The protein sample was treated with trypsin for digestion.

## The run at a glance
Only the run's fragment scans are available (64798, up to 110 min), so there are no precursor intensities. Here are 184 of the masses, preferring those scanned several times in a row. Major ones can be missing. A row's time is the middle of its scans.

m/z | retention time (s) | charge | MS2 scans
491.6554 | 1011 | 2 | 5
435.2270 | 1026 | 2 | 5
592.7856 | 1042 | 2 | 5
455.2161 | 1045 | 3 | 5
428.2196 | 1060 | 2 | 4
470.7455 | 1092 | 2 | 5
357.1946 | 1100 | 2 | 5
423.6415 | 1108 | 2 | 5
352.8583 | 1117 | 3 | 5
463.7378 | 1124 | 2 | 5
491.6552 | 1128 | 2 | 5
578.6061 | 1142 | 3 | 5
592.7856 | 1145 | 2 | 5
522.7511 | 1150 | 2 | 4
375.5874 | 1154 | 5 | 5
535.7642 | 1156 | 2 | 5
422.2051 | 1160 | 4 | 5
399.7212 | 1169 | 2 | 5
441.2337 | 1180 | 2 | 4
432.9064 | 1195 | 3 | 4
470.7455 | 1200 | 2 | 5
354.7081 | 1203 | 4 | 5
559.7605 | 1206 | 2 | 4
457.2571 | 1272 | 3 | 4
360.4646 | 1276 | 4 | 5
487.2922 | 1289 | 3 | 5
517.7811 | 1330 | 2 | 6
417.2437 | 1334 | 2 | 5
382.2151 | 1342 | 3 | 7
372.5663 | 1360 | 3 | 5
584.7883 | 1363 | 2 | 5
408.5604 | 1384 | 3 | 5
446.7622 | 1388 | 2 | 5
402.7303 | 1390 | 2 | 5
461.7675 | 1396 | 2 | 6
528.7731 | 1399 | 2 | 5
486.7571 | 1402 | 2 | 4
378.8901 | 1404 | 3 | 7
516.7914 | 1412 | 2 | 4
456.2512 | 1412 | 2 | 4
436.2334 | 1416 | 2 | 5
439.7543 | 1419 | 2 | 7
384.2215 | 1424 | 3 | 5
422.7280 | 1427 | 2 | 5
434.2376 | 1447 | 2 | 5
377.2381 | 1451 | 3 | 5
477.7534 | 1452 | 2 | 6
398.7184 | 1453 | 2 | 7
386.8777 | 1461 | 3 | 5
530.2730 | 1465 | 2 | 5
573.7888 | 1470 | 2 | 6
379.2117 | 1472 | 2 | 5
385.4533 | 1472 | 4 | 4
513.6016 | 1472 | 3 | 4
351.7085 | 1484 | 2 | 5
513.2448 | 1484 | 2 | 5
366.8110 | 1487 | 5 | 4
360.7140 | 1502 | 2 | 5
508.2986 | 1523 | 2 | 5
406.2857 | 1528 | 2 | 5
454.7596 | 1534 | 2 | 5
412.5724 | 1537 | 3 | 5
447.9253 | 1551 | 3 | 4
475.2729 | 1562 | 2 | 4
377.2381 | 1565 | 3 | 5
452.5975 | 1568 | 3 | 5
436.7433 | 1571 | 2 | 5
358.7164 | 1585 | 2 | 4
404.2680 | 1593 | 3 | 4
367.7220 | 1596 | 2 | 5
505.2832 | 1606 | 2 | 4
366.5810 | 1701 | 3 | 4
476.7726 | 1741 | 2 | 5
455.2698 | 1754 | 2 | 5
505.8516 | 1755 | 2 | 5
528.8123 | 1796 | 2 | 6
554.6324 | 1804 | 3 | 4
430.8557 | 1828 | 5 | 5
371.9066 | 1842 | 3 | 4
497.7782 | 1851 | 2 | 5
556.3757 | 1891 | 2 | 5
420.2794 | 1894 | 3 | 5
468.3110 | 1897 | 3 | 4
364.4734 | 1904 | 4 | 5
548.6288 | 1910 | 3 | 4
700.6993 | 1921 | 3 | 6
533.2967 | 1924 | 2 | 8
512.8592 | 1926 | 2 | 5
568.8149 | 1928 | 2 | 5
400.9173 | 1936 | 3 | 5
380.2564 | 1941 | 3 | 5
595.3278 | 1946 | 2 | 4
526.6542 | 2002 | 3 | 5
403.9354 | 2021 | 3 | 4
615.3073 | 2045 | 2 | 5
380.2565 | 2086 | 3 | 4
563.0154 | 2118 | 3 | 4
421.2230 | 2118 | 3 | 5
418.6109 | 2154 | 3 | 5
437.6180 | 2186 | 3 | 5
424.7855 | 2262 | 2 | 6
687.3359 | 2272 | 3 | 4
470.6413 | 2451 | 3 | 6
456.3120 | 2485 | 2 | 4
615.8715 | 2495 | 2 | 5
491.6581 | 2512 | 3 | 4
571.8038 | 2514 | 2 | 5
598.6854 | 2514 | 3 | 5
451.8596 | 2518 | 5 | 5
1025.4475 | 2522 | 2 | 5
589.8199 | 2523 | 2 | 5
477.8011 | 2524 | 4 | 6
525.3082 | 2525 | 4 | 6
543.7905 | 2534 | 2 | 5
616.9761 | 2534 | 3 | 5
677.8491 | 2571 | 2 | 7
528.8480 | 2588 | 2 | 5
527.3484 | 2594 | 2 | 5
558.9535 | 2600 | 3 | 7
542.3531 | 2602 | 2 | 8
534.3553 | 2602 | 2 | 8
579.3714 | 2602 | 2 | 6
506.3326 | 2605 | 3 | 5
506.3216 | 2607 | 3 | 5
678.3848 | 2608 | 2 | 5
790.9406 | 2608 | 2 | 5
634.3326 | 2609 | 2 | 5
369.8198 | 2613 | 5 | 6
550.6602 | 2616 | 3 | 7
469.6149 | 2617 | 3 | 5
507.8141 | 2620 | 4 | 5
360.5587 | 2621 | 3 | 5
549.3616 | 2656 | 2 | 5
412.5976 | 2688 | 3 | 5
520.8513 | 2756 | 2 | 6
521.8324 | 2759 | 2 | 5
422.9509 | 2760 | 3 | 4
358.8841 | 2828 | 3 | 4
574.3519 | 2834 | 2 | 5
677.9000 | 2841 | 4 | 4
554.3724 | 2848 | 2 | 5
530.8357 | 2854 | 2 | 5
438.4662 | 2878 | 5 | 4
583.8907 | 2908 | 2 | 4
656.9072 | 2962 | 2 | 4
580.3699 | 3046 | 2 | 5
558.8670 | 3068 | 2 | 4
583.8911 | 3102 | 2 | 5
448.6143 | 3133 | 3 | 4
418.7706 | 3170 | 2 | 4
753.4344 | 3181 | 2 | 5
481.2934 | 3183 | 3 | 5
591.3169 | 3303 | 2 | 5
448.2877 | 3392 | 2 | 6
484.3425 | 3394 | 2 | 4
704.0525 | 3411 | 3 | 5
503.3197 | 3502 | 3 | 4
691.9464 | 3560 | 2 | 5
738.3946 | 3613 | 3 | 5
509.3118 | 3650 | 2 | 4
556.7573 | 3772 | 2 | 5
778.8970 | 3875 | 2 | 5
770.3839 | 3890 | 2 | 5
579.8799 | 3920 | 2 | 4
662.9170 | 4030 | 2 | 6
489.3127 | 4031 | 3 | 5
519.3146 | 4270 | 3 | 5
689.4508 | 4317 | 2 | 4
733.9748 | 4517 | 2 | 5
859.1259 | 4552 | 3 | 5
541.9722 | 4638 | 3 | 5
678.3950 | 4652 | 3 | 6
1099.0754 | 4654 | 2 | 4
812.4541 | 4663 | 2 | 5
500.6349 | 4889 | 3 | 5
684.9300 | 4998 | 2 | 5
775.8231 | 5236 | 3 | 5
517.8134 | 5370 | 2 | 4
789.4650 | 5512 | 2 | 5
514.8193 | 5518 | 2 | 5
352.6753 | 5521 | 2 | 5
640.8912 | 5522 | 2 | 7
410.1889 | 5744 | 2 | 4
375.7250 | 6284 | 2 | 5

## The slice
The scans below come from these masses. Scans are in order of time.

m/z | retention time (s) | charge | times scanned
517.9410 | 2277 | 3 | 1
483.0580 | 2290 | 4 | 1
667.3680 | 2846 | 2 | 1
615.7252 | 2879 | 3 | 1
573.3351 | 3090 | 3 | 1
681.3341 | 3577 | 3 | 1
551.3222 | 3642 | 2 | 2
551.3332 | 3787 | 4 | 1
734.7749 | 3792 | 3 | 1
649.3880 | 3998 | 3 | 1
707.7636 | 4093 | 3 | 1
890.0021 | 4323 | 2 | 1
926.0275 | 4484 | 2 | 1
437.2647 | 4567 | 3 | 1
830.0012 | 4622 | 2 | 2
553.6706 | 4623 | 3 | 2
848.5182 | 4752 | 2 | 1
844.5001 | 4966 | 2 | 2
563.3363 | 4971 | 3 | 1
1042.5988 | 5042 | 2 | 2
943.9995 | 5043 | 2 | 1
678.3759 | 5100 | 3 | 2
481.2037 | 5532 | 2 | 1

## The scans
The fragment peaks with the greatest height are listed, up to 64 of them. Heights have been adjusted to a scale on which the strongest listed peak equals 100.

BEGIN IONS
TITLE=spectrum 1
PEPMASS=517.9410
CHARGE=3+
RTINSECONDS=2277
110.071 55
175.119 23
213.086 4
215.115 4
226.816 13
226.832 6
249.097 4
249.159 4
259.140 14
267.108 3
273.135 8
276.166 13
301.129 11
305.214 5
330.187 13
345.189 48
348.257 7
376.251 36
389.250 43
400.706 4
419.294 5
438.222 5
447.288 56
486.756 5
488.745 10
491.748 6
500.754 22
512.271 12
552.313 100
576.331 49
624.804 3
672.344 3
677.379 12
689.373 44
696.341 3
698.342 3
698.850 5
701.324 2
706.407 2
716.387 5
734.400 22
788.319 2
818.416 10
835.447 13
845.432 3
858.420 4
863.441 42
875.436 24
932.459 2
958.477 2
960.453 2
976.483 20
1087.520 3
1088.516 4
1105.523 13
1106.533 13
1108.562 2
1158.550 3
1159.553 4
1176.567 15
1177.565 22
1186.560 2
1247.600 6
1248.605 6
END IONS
Peak annotations:
175.119	y1+
276.166	y2+
389.250	y3+
552.313	y4+
689.373	y5+
345.189	y5++
818.416	y6+
875.436	y7+
438.222	y7++
976.483	y8+
488.745	y8++
1105.523	y9+
1176.567	y10+
376.251	b1+
447.288	b2+
576.331	b3+
677.379	b4+
734.400	b5+
863.441	b6+
500.754	b7++
259.140	y2-NH3+
672.344	y5-NH3+
400.706	y6-H2O++
958.477	y8-H2O+
1087.520	y9-H2O+
1158.550	y10-H2O+
716.387	b5-H2O+
845.432	b6-H2O+
491.748	b7-H2O++
348.257	a1+
419.294	a2+
706.407	a5+
835.447	a6+
249.097	int(EH-H2O)
267.108	int(EH)
273.135	int(HY-CO)
301.129	int(HY)
110.071	imm(H)
305.214	whole tag
1088.516	y9-H2O+ M+1
1106.533	y9+ M+1
1177.565	y10+ M+1
Candidate: [TMTpro]-AAETGEHYITR
Estimated confidence: very high, 99%
Runners-up: none

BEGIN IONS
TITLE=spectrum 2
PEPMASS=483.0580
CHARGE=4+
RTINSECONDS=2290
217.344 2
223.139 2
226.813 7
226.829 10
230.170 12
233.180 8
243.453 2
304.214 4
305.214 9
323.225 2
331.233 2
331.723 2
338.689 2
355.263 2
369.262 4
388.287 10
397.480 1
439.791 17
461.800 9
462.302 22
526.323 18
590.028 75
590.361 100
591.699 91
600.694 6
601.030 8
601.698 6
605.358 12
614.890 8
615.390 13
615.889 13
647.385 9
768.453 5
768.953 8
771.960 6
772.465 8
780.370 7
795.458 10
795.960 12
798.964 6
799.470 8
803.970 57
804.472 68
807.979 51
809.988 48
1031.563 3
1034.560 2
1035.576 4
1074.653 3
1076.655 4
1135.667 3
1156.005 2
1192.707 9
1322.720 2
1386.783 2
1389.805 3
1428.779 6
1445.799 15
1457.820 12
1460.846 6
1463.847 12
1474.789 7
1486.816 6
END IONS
Peak annotations:
304.214	y2++
439.791	y5++
1135.667	y8+
1192.707	y9+
369.262	b1++
461.800	b4++
526.323	b5++
605.358	b7++
305.214	whole tag
Candidate: [TMTpro]-K[TMTpro]GGAEASIK[TMTpro]R
Estimated confidence: moderate, 70%
Runners-up: none

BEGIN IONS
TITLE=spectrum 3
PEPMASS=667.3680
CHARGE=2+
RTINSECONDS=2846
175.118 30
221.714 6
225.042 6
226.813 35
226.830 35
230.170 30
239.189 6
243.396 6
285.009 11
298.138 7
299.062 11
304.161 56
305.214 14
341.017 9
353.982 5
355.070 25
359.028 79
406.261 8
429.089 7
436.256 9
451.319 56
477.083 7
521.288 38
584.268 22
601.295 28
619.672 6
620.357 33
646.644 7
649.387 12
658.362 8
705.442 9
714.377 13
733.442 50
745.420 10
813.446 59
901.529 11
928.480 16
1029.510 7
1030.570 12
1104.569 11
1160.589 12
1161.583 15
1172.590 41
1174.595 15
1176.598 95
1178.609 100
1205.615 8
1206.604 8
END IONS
Peak annotations:
175.118	y1+
304.161	y2+
601.295	y5+
714.377	y6+
813.446	y7+
928.480	y8+
406.261	b1+
521.288	b2+
620.357	b3+
733.442	b4+
901.529	b6+
1030.570	b7+
584.268	y5-NH3+
705.442	a4+
658.362	prec-H2O++
298.138	int(PAE)
305.214	whole tag
Candidate: [TMTpro]-TDVLPAEER
Estimated confidence: very high, 99%
Runners-up: none

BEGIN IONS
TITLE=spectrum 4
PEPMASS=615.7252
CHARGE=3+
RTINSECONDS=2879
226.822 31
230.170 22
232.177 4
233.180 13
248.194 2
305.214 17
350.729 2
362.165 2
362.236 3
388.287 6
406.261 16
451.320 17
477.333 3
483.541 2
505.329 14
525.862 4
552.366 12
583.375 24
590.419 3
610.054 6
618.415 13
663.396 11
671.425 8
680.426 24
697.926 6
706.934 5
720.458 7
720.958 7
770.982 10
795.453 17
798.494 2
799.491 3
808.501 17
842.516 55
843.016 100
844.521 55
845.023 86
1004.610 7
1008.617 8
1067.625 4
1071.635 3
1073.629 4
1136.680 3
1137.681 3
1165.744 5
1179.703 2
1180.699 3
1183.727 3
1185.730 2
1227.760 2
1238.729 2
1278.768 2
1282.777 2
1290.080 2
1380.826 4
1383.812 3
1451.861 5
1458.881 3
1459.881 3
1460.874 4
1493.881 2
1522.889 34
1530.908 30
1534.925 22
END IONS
Peak annotations:
451.320	y1+
552.366	y2+
680.426	y3+
795.453	y4+
1227.760	y5+
720.458	y7++
406.261	b1+
505.329	b2+
618.415	b3+
525.862	b4++
1165.744	b5+
583.375	b5++
697.926	b7++
663.396	y3-NH3+
477.333	a2+
590.419	a3+
610.054	prec-NH3+++
305.214	whole tag
720.958	y7++ M+1
Candidate: [TMTpro]-TVLK[TMTpro]DQTK[TMTpro]
Estimated confidence: very high, 99%
Runners-up: none

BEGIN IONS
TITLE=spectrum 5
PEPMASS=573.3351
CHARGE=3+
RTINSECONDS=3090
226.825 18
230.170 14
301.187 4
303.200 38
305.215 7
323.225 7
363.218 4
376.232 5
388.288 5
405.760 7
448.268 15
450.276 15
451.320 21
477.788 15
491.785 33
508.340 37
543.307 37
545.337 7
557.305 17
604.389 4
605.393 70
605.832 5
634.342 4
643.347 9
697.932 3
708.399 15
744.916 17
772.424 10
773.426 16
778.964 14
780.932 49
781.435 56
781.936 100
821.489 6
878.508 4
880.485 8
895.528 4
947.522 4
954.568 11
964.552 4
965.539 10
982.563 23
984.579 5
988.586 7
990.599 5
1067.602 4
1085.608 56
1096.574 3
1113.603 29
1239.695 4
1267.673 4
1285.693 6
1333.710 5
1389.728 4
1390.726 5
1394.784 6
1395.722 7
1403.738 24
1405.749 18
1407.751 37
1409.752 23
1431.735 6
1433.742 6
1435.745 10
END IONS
Peak annotations:
451.320	y1+
508.340	y2+
605.393	y3+
303.200	y3++
880.485	y6+
363.218	b3++
895.528	b5+
448.268	b5++
982.563	b6+
491.785	b6++
1113.603	b7+
557.305	b7++
605.832	b8++
1267.673	b9+
634.342	b9++
545.337	b2-NH3+
708.399	b3-NH3+
821.489	b4-NH3+
878.508	b5-NH3+
964.552	b6-H2O+
965.539	b6-NH3+
1096.574	b7-NH3+
954.568	a6+
1085.608	a7+
305.215	whole tag
Candidate: [TMTpro]-RTYIGSMPGK[TMTpro]
Estimated confidence: very high, 99%
Runners-up: none

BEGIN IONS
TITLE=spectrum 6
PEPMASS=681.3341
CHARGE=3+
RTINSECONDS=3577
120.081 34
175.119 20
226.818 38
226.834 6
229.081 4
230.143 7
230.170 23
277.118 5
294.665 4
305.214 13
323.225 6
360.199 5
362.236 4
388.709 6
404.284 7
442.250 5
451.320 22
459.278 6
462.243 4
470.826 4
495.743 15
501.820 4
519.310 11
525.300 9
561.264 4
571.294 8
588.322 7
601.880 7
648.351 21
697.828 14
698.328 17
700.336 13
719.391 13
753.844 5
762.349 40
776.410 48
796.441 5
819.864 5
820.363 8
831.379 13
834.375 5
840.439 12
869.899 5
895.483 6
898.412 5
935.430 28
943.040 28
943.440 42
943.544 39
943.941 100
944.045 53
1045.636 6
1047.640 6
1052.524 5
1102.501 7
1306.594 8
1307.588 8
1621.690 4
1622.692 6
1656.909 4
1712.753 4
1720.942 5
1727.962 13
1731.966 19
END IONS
Peak annotations:
175.119	y1+
459.278	y3+
230.143	y3++
588.322	y4+
294.665	y4++
495.743	y8++
697.828	y12++
762.349	y13++
819.864	y14++
404.284	b1+
519.310	b2+
648.351	b3+
719.391	b4+
776.410	b5+
1052.524	b7+
442.250	y3-NH3+
571.294	y4-NH3+
700.336	y5-NH3+
831.379	y6-NH3+
1102.501	y9-NH3+
1306.594	y11-NH3+
1621.690	y14-NH3+
120.081	imm(F)
305.214	whole tag
698.328	y12++ M+1
820.363	y14++ M+1
1307.588	y11-NH3+ M+1
1622.692	y14-NH3+ M+1
Candidate: [TMTpro]-VDEAGFEAAMEEQRR
Estimated confidence: very high, 99%
Runners-up: none

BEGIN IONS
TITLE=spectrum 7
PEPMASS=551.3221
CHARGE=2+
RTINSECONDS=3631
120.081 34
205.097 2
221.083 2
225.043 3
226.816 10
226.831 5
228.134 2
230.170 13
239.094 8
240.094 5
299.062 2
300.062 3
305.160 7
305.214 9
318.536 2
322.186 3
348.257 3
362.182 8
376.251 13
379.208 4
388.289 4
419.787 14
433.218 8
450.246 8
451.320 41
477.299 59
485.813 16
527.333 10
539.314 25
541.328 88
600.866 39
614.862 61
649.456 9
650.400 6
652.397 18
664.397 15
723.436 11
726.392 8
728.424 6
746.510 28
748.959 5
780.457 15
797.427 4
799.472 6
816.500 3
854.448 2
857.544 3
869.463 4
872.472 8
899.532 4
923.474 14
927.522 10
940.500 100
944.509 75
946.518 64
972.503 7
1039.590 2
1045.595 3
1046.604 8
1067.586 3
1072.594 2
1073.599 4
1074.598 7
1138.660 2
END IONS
Peak annotations:
322.186	y2+
379.208	y3+
450.246	y4+
726.392	y6+
376.251	b1+
539.314	b2+
652.397	b3+
723.436	b4+
780.457	b5+
927.522	b6+
305.160	y2-NH3+
362.182	y3-NH3+
433.218	y4-NH3+
348.257	a1+
899.532	a6+
120.081	imm(F)
305.214	whole tag
Candidate: [TMTpro]-AYIAGFR
Estimated confidence: very high, 99%
Runners-up: none

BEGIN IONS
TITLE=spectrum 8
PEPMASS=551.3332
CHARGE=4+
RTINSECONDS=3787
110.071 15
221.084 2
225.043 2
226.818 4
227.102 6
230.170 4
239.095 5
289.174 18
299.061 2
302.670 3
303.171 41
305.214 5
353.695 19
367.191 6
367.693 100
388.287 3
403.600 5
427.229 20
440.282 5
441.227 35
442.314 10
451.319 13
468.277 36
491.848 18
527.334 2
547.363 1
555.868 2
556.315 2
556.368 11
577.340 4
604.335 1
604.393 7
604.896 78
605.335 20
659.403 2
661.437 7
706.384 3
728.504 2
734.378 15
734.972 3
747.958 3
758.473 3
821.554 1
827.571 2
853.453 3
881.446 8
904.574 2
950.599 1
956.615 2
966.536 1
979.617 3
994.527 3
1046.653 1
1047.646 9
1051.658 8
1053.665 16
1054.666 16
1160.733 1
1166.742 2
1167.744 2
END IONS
Peak annotations:
451.319	y1+
442.314	y2++
491.848	y3++
556.368	y4++
604.896	y5++
403.600	y5+++
661.437	y6++
734.972	y7++
468.277	b1+
605.335	b2+
303.171	b2++
734.378	b3+
367.693	b3++
881.446	b4+
441.227	b4++
994.527	b5+
547.363	y4-H2O++
440.282	a1+
577.340	a2+
706.384	a3+
853.453	a4+
966.536	a5+
227.102	int(PE)
758.473	int(PEVK[TMTpro])
110.071	imm(H)
305.214	whole tag
Candidate: [TMTpro]-YHEFLPEVK[TMTpro]K[TMTpro]
Estimated confidence: very high, 99%
Runners-up: none

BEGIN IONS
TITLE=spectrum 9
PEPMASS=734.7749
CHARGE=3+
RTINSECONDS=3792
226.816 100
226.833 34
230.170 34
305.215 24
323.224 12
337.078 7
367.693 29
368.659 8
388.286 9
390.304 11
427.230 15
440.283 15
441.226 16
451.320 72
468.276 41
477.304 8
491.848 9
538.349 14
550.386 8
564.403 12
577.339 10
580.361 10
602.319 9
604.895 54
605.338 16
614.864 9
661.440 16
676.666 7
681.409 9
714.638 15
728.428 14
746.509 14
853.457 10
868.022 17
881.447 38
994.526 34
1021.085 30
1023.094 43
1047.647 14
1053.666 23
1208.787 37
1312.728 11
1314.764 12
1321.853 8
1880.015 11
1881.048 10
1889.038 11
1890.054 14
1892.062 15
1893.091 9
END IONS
Same neutral mass as scan 8, at another charge and at about the same time. The peaks in common include scan 8's b3++, b4+, b4++, b5+, y1+, y3++, y5++ and y6++.
Peak annotations:
451.320	y1+
491.848	y3++
1208.787	y5+
604.895	y5++
661.440	y6++
868.022	y9++
468.276	b1+
605.338	b2+
367.693	b3++
881.447	b4+
441.226	b4++
994.526	b5+
440.283	a1+
577.339	a2+
853.457	a4+
305.215	whole tag
Candidate: [TMTpro]-YHEFLPEVK[TMTpro]K[TMTpro]
Estimated confidence: very high, 98%
Runners-up: none

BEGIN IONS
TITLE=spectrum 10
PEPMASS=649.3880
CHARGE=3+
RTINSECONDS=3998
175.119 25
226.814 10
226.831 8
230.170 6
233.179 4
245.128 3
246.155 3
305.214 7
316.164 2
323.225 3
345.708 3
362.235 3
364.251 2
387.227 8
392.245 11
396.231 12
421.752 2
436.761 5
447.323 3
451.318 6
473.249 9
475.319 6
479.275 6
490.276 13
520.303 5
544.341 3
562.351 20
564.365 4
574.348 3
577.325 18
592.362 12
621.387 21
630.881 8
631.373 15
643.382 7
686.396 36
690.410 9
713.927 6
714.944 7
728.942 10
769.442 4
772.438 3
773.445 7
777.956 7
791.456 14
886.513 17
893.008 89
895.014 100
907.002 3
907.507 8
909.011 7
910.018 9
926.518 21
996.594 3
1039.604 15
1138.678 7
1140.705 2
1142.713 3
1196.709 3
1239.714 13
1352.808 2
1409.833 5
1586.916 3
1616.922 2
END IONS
Peak annotations:
175.119	y1+
246.155	y2+
490.276	y4+
686.396	y6+
421.752	y7++
713.927	y13++
777.956	y14++
392.245	b1+
520.303	b2+
577.325	b3+
690.410	b4+
791.456	b5+
630.881	b9++
728.942	b11++
886.513	b14++
473.249	y4-NH3+
926.518	y8-NH3+
1039.604	y9-NH3+
1138.678	y10-NH3+
1239.714	y11-NH3+
1352.808	y12-NH3+
1409.833	y13-NH3+
769.442	y14-NH3++
773.445	b5-H2O+
364.251	a1+
643.382	prec-H2O+++
245.128	int(PF)
316.164	int(PFA)
305.214	whole tag
Candidate: [TMTpro]-SQGITVITRPVPFAR
Estimated confidence: very high, 99%
Runners-up: none

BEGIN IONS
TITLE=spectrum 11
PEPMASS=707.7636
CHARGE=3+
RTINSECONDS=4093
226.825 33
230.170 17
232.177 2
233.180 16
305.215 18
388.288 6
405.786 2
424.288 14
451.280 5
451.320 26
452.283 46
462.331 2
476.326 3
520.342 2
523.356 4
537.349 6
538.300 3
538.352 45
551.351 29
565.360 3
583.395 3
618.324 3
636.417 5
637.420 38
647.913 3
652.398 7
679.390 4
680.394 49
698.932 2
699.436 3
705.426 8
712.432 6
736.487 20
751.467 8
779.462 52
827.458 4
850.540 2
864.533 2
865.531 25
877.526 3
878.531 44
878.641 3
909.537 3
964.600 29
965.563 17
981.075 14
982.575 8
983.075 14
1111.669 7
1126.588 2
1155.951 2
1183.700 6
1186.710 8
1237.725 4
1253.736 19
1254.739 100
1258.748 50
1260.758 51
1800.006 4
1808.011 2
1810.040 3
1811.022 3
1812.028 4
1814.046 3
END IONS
Peak annotations:
451.320	y1+
565.360	y2+
712.432	y3+
827.458	y4+
476.326	b3++
583.395	b5++
647.913	b6++
705.426	b7++
305.215	whole tag
Candidate: [TMTpro]-K[TMTpro]TITLEDFNK[TMTpro]
Estimated confidence: high, 90%
Runners-up: none
Likely interfering peptide: [TMTpro]-FVEVVSK[TMTpro] [z=2] - y2+ 538.352, b2+ 551.351, y3+ 637.420, b3+ 680.394, y4+ 736.487, b4+ 779.462, y5+ 865.531, b5+ 878.531, y6+ 964.600, b6+ 965.563

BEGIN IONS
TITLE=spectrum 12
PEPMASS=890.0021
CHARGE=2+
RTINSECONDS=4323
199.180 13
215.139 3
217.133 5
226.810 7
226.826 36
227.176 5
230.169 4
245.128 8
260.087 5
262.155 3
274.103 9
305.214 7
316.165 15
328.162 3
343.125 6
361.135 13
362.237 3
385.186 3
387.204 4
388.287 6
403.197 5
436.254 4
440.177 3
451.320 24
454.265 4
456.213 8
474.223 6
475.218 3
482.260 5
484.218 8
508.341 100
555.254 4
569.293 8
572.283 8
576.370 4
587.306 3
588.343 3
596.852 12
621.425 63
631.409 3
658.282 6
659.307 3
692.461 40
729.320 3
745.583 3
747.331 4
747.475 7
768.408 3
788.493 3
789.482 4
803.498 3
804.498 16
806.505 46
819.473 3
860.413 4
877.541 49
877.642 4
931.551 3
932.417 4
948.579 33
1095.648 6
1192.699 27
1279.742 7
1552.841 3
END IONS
Peak annotations:
451.320	y1+
508.341	y2+
621.425	y3+
692.461	y4+
806.505	y5+
877.541	y6+
948.579	y7+
1095.648	y8+
1192.699	y9+
596.852	y9++
1279.742	y10+
1552.841	y13+
227.176	b2+
587.306	b6+
789.482	y5-NH3+
931.551	y7-NH3+
588.343	y9-NH3++
768.408	y13-NH3++
482.260	b5-H2O+
569.293	b6-H2O+
199.180	a2+
215.139	int(LT)
217.133	int(PF-CO)
245.128	int(PF)
260.087	int(GDS)
274.103	int(TGD)
316.165	int(PFA)
328.162	int(AANA)
361.135	int(TGDS)
387.204	int(PFAA)
403.197	int(SPFA)
572.283	int(PFAANA)
305.214	whole tag
Candidate: LLTGDSPFAANALGK[TMTpro]
Estimated confidence: very high, 99%
Runners-up: none

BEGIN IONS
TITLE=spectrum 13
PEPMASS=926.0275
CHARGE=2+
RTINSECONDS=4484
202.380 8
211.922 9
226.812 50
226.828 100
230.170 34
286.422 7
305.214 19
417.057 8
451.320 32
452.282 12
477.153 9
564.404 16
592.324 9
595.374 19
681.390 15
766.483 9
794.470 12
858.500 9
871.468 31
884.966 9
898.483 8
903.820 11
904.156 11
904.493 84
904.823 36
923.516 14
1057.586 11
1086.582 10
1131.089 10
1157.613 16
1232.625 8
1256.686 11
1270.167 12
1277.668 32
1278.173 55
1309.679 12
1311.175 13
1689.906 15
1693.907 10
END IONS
Peak annotations:
451.320	y1+
595.374	y3+
1057.586	y7+
452.282	b1+
681.390	b3+
794.470	b4+
923.516	b5+
1086.582	b6+
1157.613	b7+
1256.686	b8+
766.483	a4+
305.214	whole tag
Candidate: [TMTpro]-FTQIEYAVGSK[TMTpro]
Estimated confidence: very high, 99%
Runners-up: none

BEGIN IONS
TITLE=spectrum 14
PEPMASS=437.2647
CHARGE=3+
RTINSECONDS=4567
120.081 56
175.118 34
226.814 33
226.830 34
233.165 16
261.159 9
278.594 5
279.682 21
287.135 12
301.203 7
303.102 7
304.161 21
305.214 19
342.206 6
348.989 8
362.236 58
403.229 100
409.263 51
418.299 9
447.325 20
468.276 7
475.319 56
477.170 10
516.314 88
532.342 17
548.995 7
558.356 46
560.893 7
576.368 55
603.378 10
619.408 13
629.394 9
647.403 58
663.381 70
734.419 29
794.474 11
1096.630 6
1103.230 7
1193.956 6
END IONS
Peak annotations:
175.118	y1+
304.161	y2+
403.229	y3+
516.314	y4+
663.381	y5+
734.419	y6+
362.236	b1+
475.319	b2+
576.368	b3+
647.403	b4+
794.474	b5+
287.135	y2-NH3+
558.356	b3-H2O+
629.394	b4-H2O+
447.325	a2+
619.408	a4+
233.165	int(FI-CO)
261.159	int(FI)
120.081	imm(F)
305.214	whole tag
Candidate: [TMTpro]-GITAFIVER
Estimated confidence: very high, 99%
Runners-up: none

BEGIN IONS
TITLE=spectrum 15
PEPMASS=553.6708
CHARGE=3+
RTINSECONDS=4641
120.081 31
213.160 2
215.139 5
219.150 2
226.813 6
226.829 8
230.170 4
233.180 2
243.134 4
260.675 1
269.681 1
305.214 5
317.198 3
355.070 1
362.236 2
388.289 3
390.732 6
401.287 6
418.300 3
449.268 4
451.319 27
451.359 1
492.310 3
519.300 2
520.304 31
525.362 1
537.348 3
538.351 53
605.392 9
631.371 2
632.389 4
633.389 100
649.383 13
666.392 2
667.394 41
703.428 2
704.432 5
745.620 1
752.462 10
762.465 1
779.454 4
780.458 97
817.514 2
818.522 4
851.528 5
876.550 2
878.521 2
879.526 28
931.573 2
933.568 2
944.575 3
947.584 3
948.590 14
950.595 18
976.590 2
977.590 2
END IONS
Peak annotations:
451.319	y1+
538.351	y2+
269.681	y2++
667.394	y3+
649.383	y9++
362.236	b1+
449.268	b2+
520.304	b3+
633.389	b4+
780.458	b5+
879.526	b6+
260.675	y2-H2O++
762.465	y4-H2O+
492.310	a3+
605.392	a4+
752.462	a5+
851.528	a6+
213.160	int(VI)
215.139	int(IE-CO)
243.134	int(IE)
120.081	imm(F)
305.214	whole tag
Candidate: [TMTpro]-GSALFVIESK[TMTpro]
Estimated confidence: very high, 99%
Runners-up: none

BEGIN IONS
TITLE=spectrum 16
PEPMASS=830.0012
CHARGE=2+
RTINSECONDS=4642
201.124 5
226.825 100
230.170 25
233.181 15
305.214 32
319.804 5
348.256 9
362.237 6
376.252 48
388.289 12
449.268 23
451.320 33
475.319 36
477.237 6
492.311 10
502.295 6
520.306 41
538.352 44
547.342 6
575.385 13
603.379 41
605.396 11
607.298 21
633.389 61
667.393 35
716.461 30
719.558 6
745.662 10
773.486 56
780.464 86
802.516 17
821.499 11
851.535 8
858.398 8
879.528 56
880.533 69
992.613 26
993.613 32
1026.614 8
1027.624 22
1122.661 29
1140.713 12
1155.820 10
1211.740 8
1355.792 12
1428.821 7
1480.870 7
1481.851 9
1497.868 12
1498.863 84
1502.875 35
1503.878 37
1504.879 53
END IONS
The same neutral mass as scan 15, at another charge and at about the same time. The peaks in common include scan 15's b2+, b3+, b4+, b5+, b6+, y1+, y2+ and y3+.
Peak annotations:
451.320	y1+
538.352	y2+
667.393	y3+
1026.614	y6+
362.237	b1+
449.268	b2+
520.306	b3+
633.389	b4+
780.464	b5+
879.528	b6+
992.613	b7+
1122.661	y7-NH3+
502.295	b3-H2O+
492.311	a3+
605.396	a4+
851.535	a6+
821.499	prec-NH3++
305.214	whole tag
993.613	b7+ M+1
Candidate: [TMTpro]-GSALFVIESK[TMTpro]
Estimated confidence: very high, 99%
Runners-up: none

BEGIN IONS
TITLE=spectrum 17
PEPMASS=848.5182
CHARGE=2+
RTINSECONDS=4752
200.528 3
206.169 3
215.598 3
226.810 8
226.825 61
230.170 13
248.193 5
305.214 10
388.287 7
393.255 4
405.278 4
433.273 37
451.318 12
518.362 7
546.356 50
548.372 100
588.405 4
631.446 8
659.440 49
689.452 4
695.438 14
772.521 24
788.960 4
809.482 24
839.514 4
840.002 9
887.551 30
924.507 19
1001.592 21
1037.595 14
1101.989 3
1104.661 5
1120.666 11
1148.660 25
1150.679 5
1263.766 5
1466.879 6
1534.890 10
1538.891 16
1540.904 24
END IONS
Peak annotations:
451.318	y1+
548.372	y2+
695.438	y3+
809.482	y4+
924.507	y5+
1037.595	y6+
1150.679	y7+
1263.766	y8+
433.273	b1+
546.356	b2+
659.440	b3+
772.521	b4+
887.551	b5+
1001.592	b6+
1148.660	b7+
405.278	a1+
518.362	a2+
631.446	a3+
1120.666	a7+
839.514	prec-H2O++
840.002	prec-NH3++
305.214	whole tag
Candidate: [TMTpro]-QLIIDNFPK[TMTpro]
Estimated confidence: very high, 99%
Runners-up: none

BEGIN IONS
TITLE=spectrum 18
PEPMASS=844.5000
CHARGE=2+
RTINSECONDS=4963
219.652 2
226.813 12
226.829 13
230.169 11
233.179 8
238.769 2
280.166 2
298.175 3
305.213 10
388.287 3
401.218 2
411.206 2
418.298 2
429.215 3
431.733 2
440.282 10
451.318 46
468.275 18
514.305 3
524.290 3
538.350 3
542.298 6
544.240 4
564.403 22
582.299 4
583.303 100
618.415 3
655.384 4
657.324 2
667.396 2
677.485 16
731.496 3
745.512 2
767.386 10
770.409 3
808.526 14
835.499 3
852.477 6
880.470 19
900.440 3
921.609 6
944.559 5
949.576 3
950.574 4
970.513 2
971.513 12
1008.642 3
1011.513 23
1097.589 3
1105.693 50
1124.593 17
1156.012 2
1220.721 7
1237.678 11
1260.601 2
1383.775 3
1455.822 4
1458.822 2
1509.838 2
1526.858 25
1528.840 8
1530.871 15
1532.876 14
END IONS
Peak annotations:
451.318	y1+
564.403	y2+
677.485	y3+
808.526	y4+
921.609	y5+
1008.642	y6+
1105.693	y7+
1220.721	y8+
468.275	b1+
583.303	b2+
767.386	b4+
880.470	b5+
1011.513	b6+
1124.593	b7+
1237.678	b8+
440.282	a1+
852.477	a5+
835.499	prec-H2O++
280.166	int(PSL-H2O)
298.175	int(PSL)
429.215	int(PSLM)
542.298	int(PSLML)
655.384	int(PSLMLI)
305.213	whole tag
Candidate: [TMTpro]-YDPSLMLIK[TMTpro]
Estimated confidence: very high, 99%
Runners-up: none

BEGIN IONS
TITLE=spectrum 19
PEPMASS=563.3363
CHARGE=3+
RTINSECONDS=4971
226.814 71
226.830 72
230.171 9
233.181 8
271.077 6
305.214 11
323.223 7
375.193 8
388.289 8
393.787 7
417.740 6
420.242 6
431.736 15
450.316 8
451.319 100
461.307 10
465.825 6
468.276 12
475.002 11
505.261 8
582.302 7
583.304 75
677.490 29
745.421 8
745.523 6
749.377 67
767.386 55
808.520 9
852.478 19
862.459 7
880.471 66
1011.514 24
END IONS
The same neutral mass as scan 18, at another charge and at about the same time. Recurring here: scan 18's b1+, b2+, b4+, b5+, b6+, y1+, y3+ and y4+.
Peak annotations:
451.319	y1+
677.490	y3+
808.520	y4+
461.307	y5++
468.276	b1+
583.304	b2+
767.386	b4+
880.471	b5+
1011.514	b6+
749.377	b4-H2O+
862.459	b5-H2O+
852.478	a5+
305.214	whole tag
Candidate: [TMTpro]-YDPSLMLIK[TMTpro]
Estimated confidence: very high, 99%
Runners-up: none

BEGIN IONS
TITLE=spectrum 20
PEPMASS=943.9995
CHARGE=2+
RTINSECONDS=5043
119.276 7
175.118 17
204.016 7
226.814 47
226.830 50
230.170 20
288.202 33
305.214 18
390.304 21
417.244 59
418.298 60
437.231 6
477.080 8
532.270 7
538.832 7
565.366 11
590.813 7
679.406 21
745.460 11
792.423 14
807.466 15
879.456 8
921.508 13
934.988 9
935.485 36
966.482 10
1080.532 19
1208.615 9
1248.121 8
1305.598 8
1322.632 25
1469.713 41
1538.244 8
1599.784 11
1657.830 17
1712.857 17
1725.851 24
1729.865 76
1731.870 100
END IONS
Peak annotations:
175.118	y1+
288.202	y2+
417.244	y3+
532.270	y4+
792.423	y6+
879.456	y7+
966.482	y8+
1080.532	y9+
1322.632	y11+
418.298	b1+
565.366	b2+
679.406	b3+
807.466	b4+
921.508	b5+
1599.784	b11+
1305.598	y11-NH3+
390.304	a1+
934.988	prec-H2O++
935.485	prec-NH3++
305.214	whole tag
Candidate: [TMTpro]-LFNQNSSLFDEIR
Estimated confidence: very high, 99%
Runners-up: none

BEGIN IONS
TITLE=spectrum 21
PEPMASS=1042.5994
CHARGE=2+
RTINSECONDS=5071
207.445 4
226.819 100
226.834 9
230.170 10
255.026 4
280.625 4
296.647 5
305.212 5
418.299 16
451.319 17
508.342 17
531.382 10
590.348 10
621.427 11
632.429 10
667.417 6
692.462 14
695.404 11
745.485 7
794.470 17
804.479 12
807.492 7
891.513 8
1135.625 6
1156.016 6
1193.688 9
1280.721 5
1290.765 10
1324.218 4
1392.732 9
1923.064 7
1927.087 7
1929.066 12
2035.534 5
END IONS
Compared with scan 12, the neutral mass is about 305.19 Da heavier. Recurring here: scan 12's y1+, y2+, y3+ and y4+.
Peak annotations:
451.319	y1+
508.342	y2+
621.427	y3+
692.462	y4+
807.492	y5+
1193.688	y9+
1280.721	y10+
418.299	b1+
531.382	b2+
632.429	b3+
804.479	b5+
891.513	b6+
1135.625	b8+
1392.732	b11+
Candidate: [TMTpro]-LLTGDSPFAAN[Deamidated]ALGK[TMTpro]
Estimated confidence: very high, 99%
Runners-up: none

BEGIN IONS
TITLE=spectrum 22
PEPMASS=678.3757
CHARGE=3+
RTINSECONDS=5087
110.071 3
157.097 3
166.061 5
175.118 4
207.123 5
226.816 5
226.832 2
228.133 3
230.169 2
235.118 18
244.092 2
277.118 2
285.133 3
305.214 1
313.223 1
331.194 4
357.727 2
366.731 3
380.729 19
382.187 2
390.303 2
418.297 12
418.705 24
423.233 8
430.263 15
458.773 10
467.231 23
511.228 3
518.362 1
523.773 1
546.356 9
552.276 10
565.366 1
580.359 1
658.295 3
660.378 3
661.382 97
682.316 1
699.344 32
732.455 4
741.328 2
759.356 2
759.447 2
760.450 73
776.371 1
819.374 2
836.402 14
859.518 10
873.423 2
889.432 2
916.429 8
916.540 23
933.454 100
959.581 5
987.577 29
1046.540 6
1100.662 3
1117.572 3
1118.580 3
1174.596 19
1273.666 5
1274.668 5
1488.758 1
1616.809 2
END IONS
Peak annotations:
175.118	y1+
423.233	y3+
552.276	y4+
699.344	y5+
836.402	y6+
418.705	y6++
933.454	y7+
467.231	y7++
1046.540	y8+
523.773	y8++
1117.572	y9+
1174.596	y10+
1273.666	y11+
418.297	b1+
546.356	b3+
661.382	b4+
760.450	b5+
859.518	b6+
916.540	b7+
987.577	b8+
1100.662	b9+
682.316	y5-NH3+
819.374	y6-NH3+
916.429	y7-NH3+
390.303	a1+
518.362	a3+
732.455	a5+
959.581	a8+
157.097	int(VG)
207.123	int(PH-CO)
228.133	int(VGA)
235.118	int(PH)
244.092	int(GAD)
277.118	int(FE)
285.133	int(HF)
382.187	int(PHF)
511.228	int(PHFE)
658.295	int(PHFEF)
110.071	imm(H)
305.214	whole tag
1118.580	y9+ M+1
1274.668	y11+ M+1
Candidate: [TMTpro]-LGADVVGAIPHFEFTR
Estimated confidence: very high, 99%
Runners-up: none

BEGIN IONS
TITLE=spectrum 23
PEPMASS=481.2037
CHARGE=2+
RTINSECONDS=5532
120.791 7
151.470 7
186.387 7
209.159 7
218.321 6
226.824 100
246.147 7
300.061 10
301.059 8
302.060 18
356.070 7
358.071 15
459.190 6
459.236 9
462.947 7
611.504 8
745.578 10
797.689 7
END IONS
Peak annotations: -
Candidate: unassigned

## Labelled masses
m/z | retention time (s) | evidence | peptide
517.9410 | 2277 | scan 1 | [TMTpro]-AAETGEHYITR
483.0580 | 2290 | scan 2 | [TMTpro]-K[TMTpro]GGAEASIK[TMTpro]R (uncertain)
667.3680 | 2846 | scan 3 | [TMTpro]-TDVLPAEER
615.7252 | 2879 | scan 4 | [TMTpro]-TVLK[TMTpro]DQTK[TMTpro]
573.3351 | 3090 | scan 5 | [TMTpro]-RTYIGSMPGK[TMTpro]
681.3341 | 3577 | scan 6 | [TMTpro]-VDEAGFEAAMEEQRR
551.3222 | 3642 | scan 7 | [TMTpro]-AYIAGFR
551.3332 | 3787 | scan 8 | [TMTpro]-YHEFLPEVK[TMTpro]K[TMTpro]
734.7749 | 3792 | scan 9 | [TMTpro]-YHEFLPEVK[TMTpro]K[TMTpro]
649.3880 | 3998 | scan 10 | [TMTpro]-SQGITVITRPVPFAR
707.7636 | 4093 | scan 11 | [TMTpro]-K[TMTpro]TITLEDFNK[TMTpro]
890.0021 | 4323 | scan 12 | LLTGDSPFAANALGK[TMTpro]
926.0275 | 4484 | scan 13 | [TMTpro]-FTQIEYAVGSK[TMTpro]
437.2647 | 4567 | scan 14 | [TMTpro]-GITAFIVER
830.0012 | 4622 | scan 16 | [TMTpro]-GSALFVIESK[TMTpro]
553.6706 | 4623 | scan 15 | [TMTpro]-GSALFVIESK[TMTpro]
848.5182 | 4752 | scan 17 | [TMTpro]-QLIIDNFPK[TMTpro]
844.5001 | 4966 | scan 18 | [TMTpro]-YDPSLMLIK[TMTpro]
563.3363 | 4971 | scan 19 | [TMTpro]-YDPSLMLIK[TMTpro]
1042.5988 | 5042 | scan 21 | [TMTpro]-LLTGDSPFAAN[Deamidated]ALGK[TMTpro]
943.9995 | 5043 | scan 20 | [TMTpro]-LFNQNSSLFDEIR
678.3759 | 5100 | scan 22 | [TMTpro]-LGADVVGAIPHFEFTR
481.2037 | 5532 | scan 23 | unassigned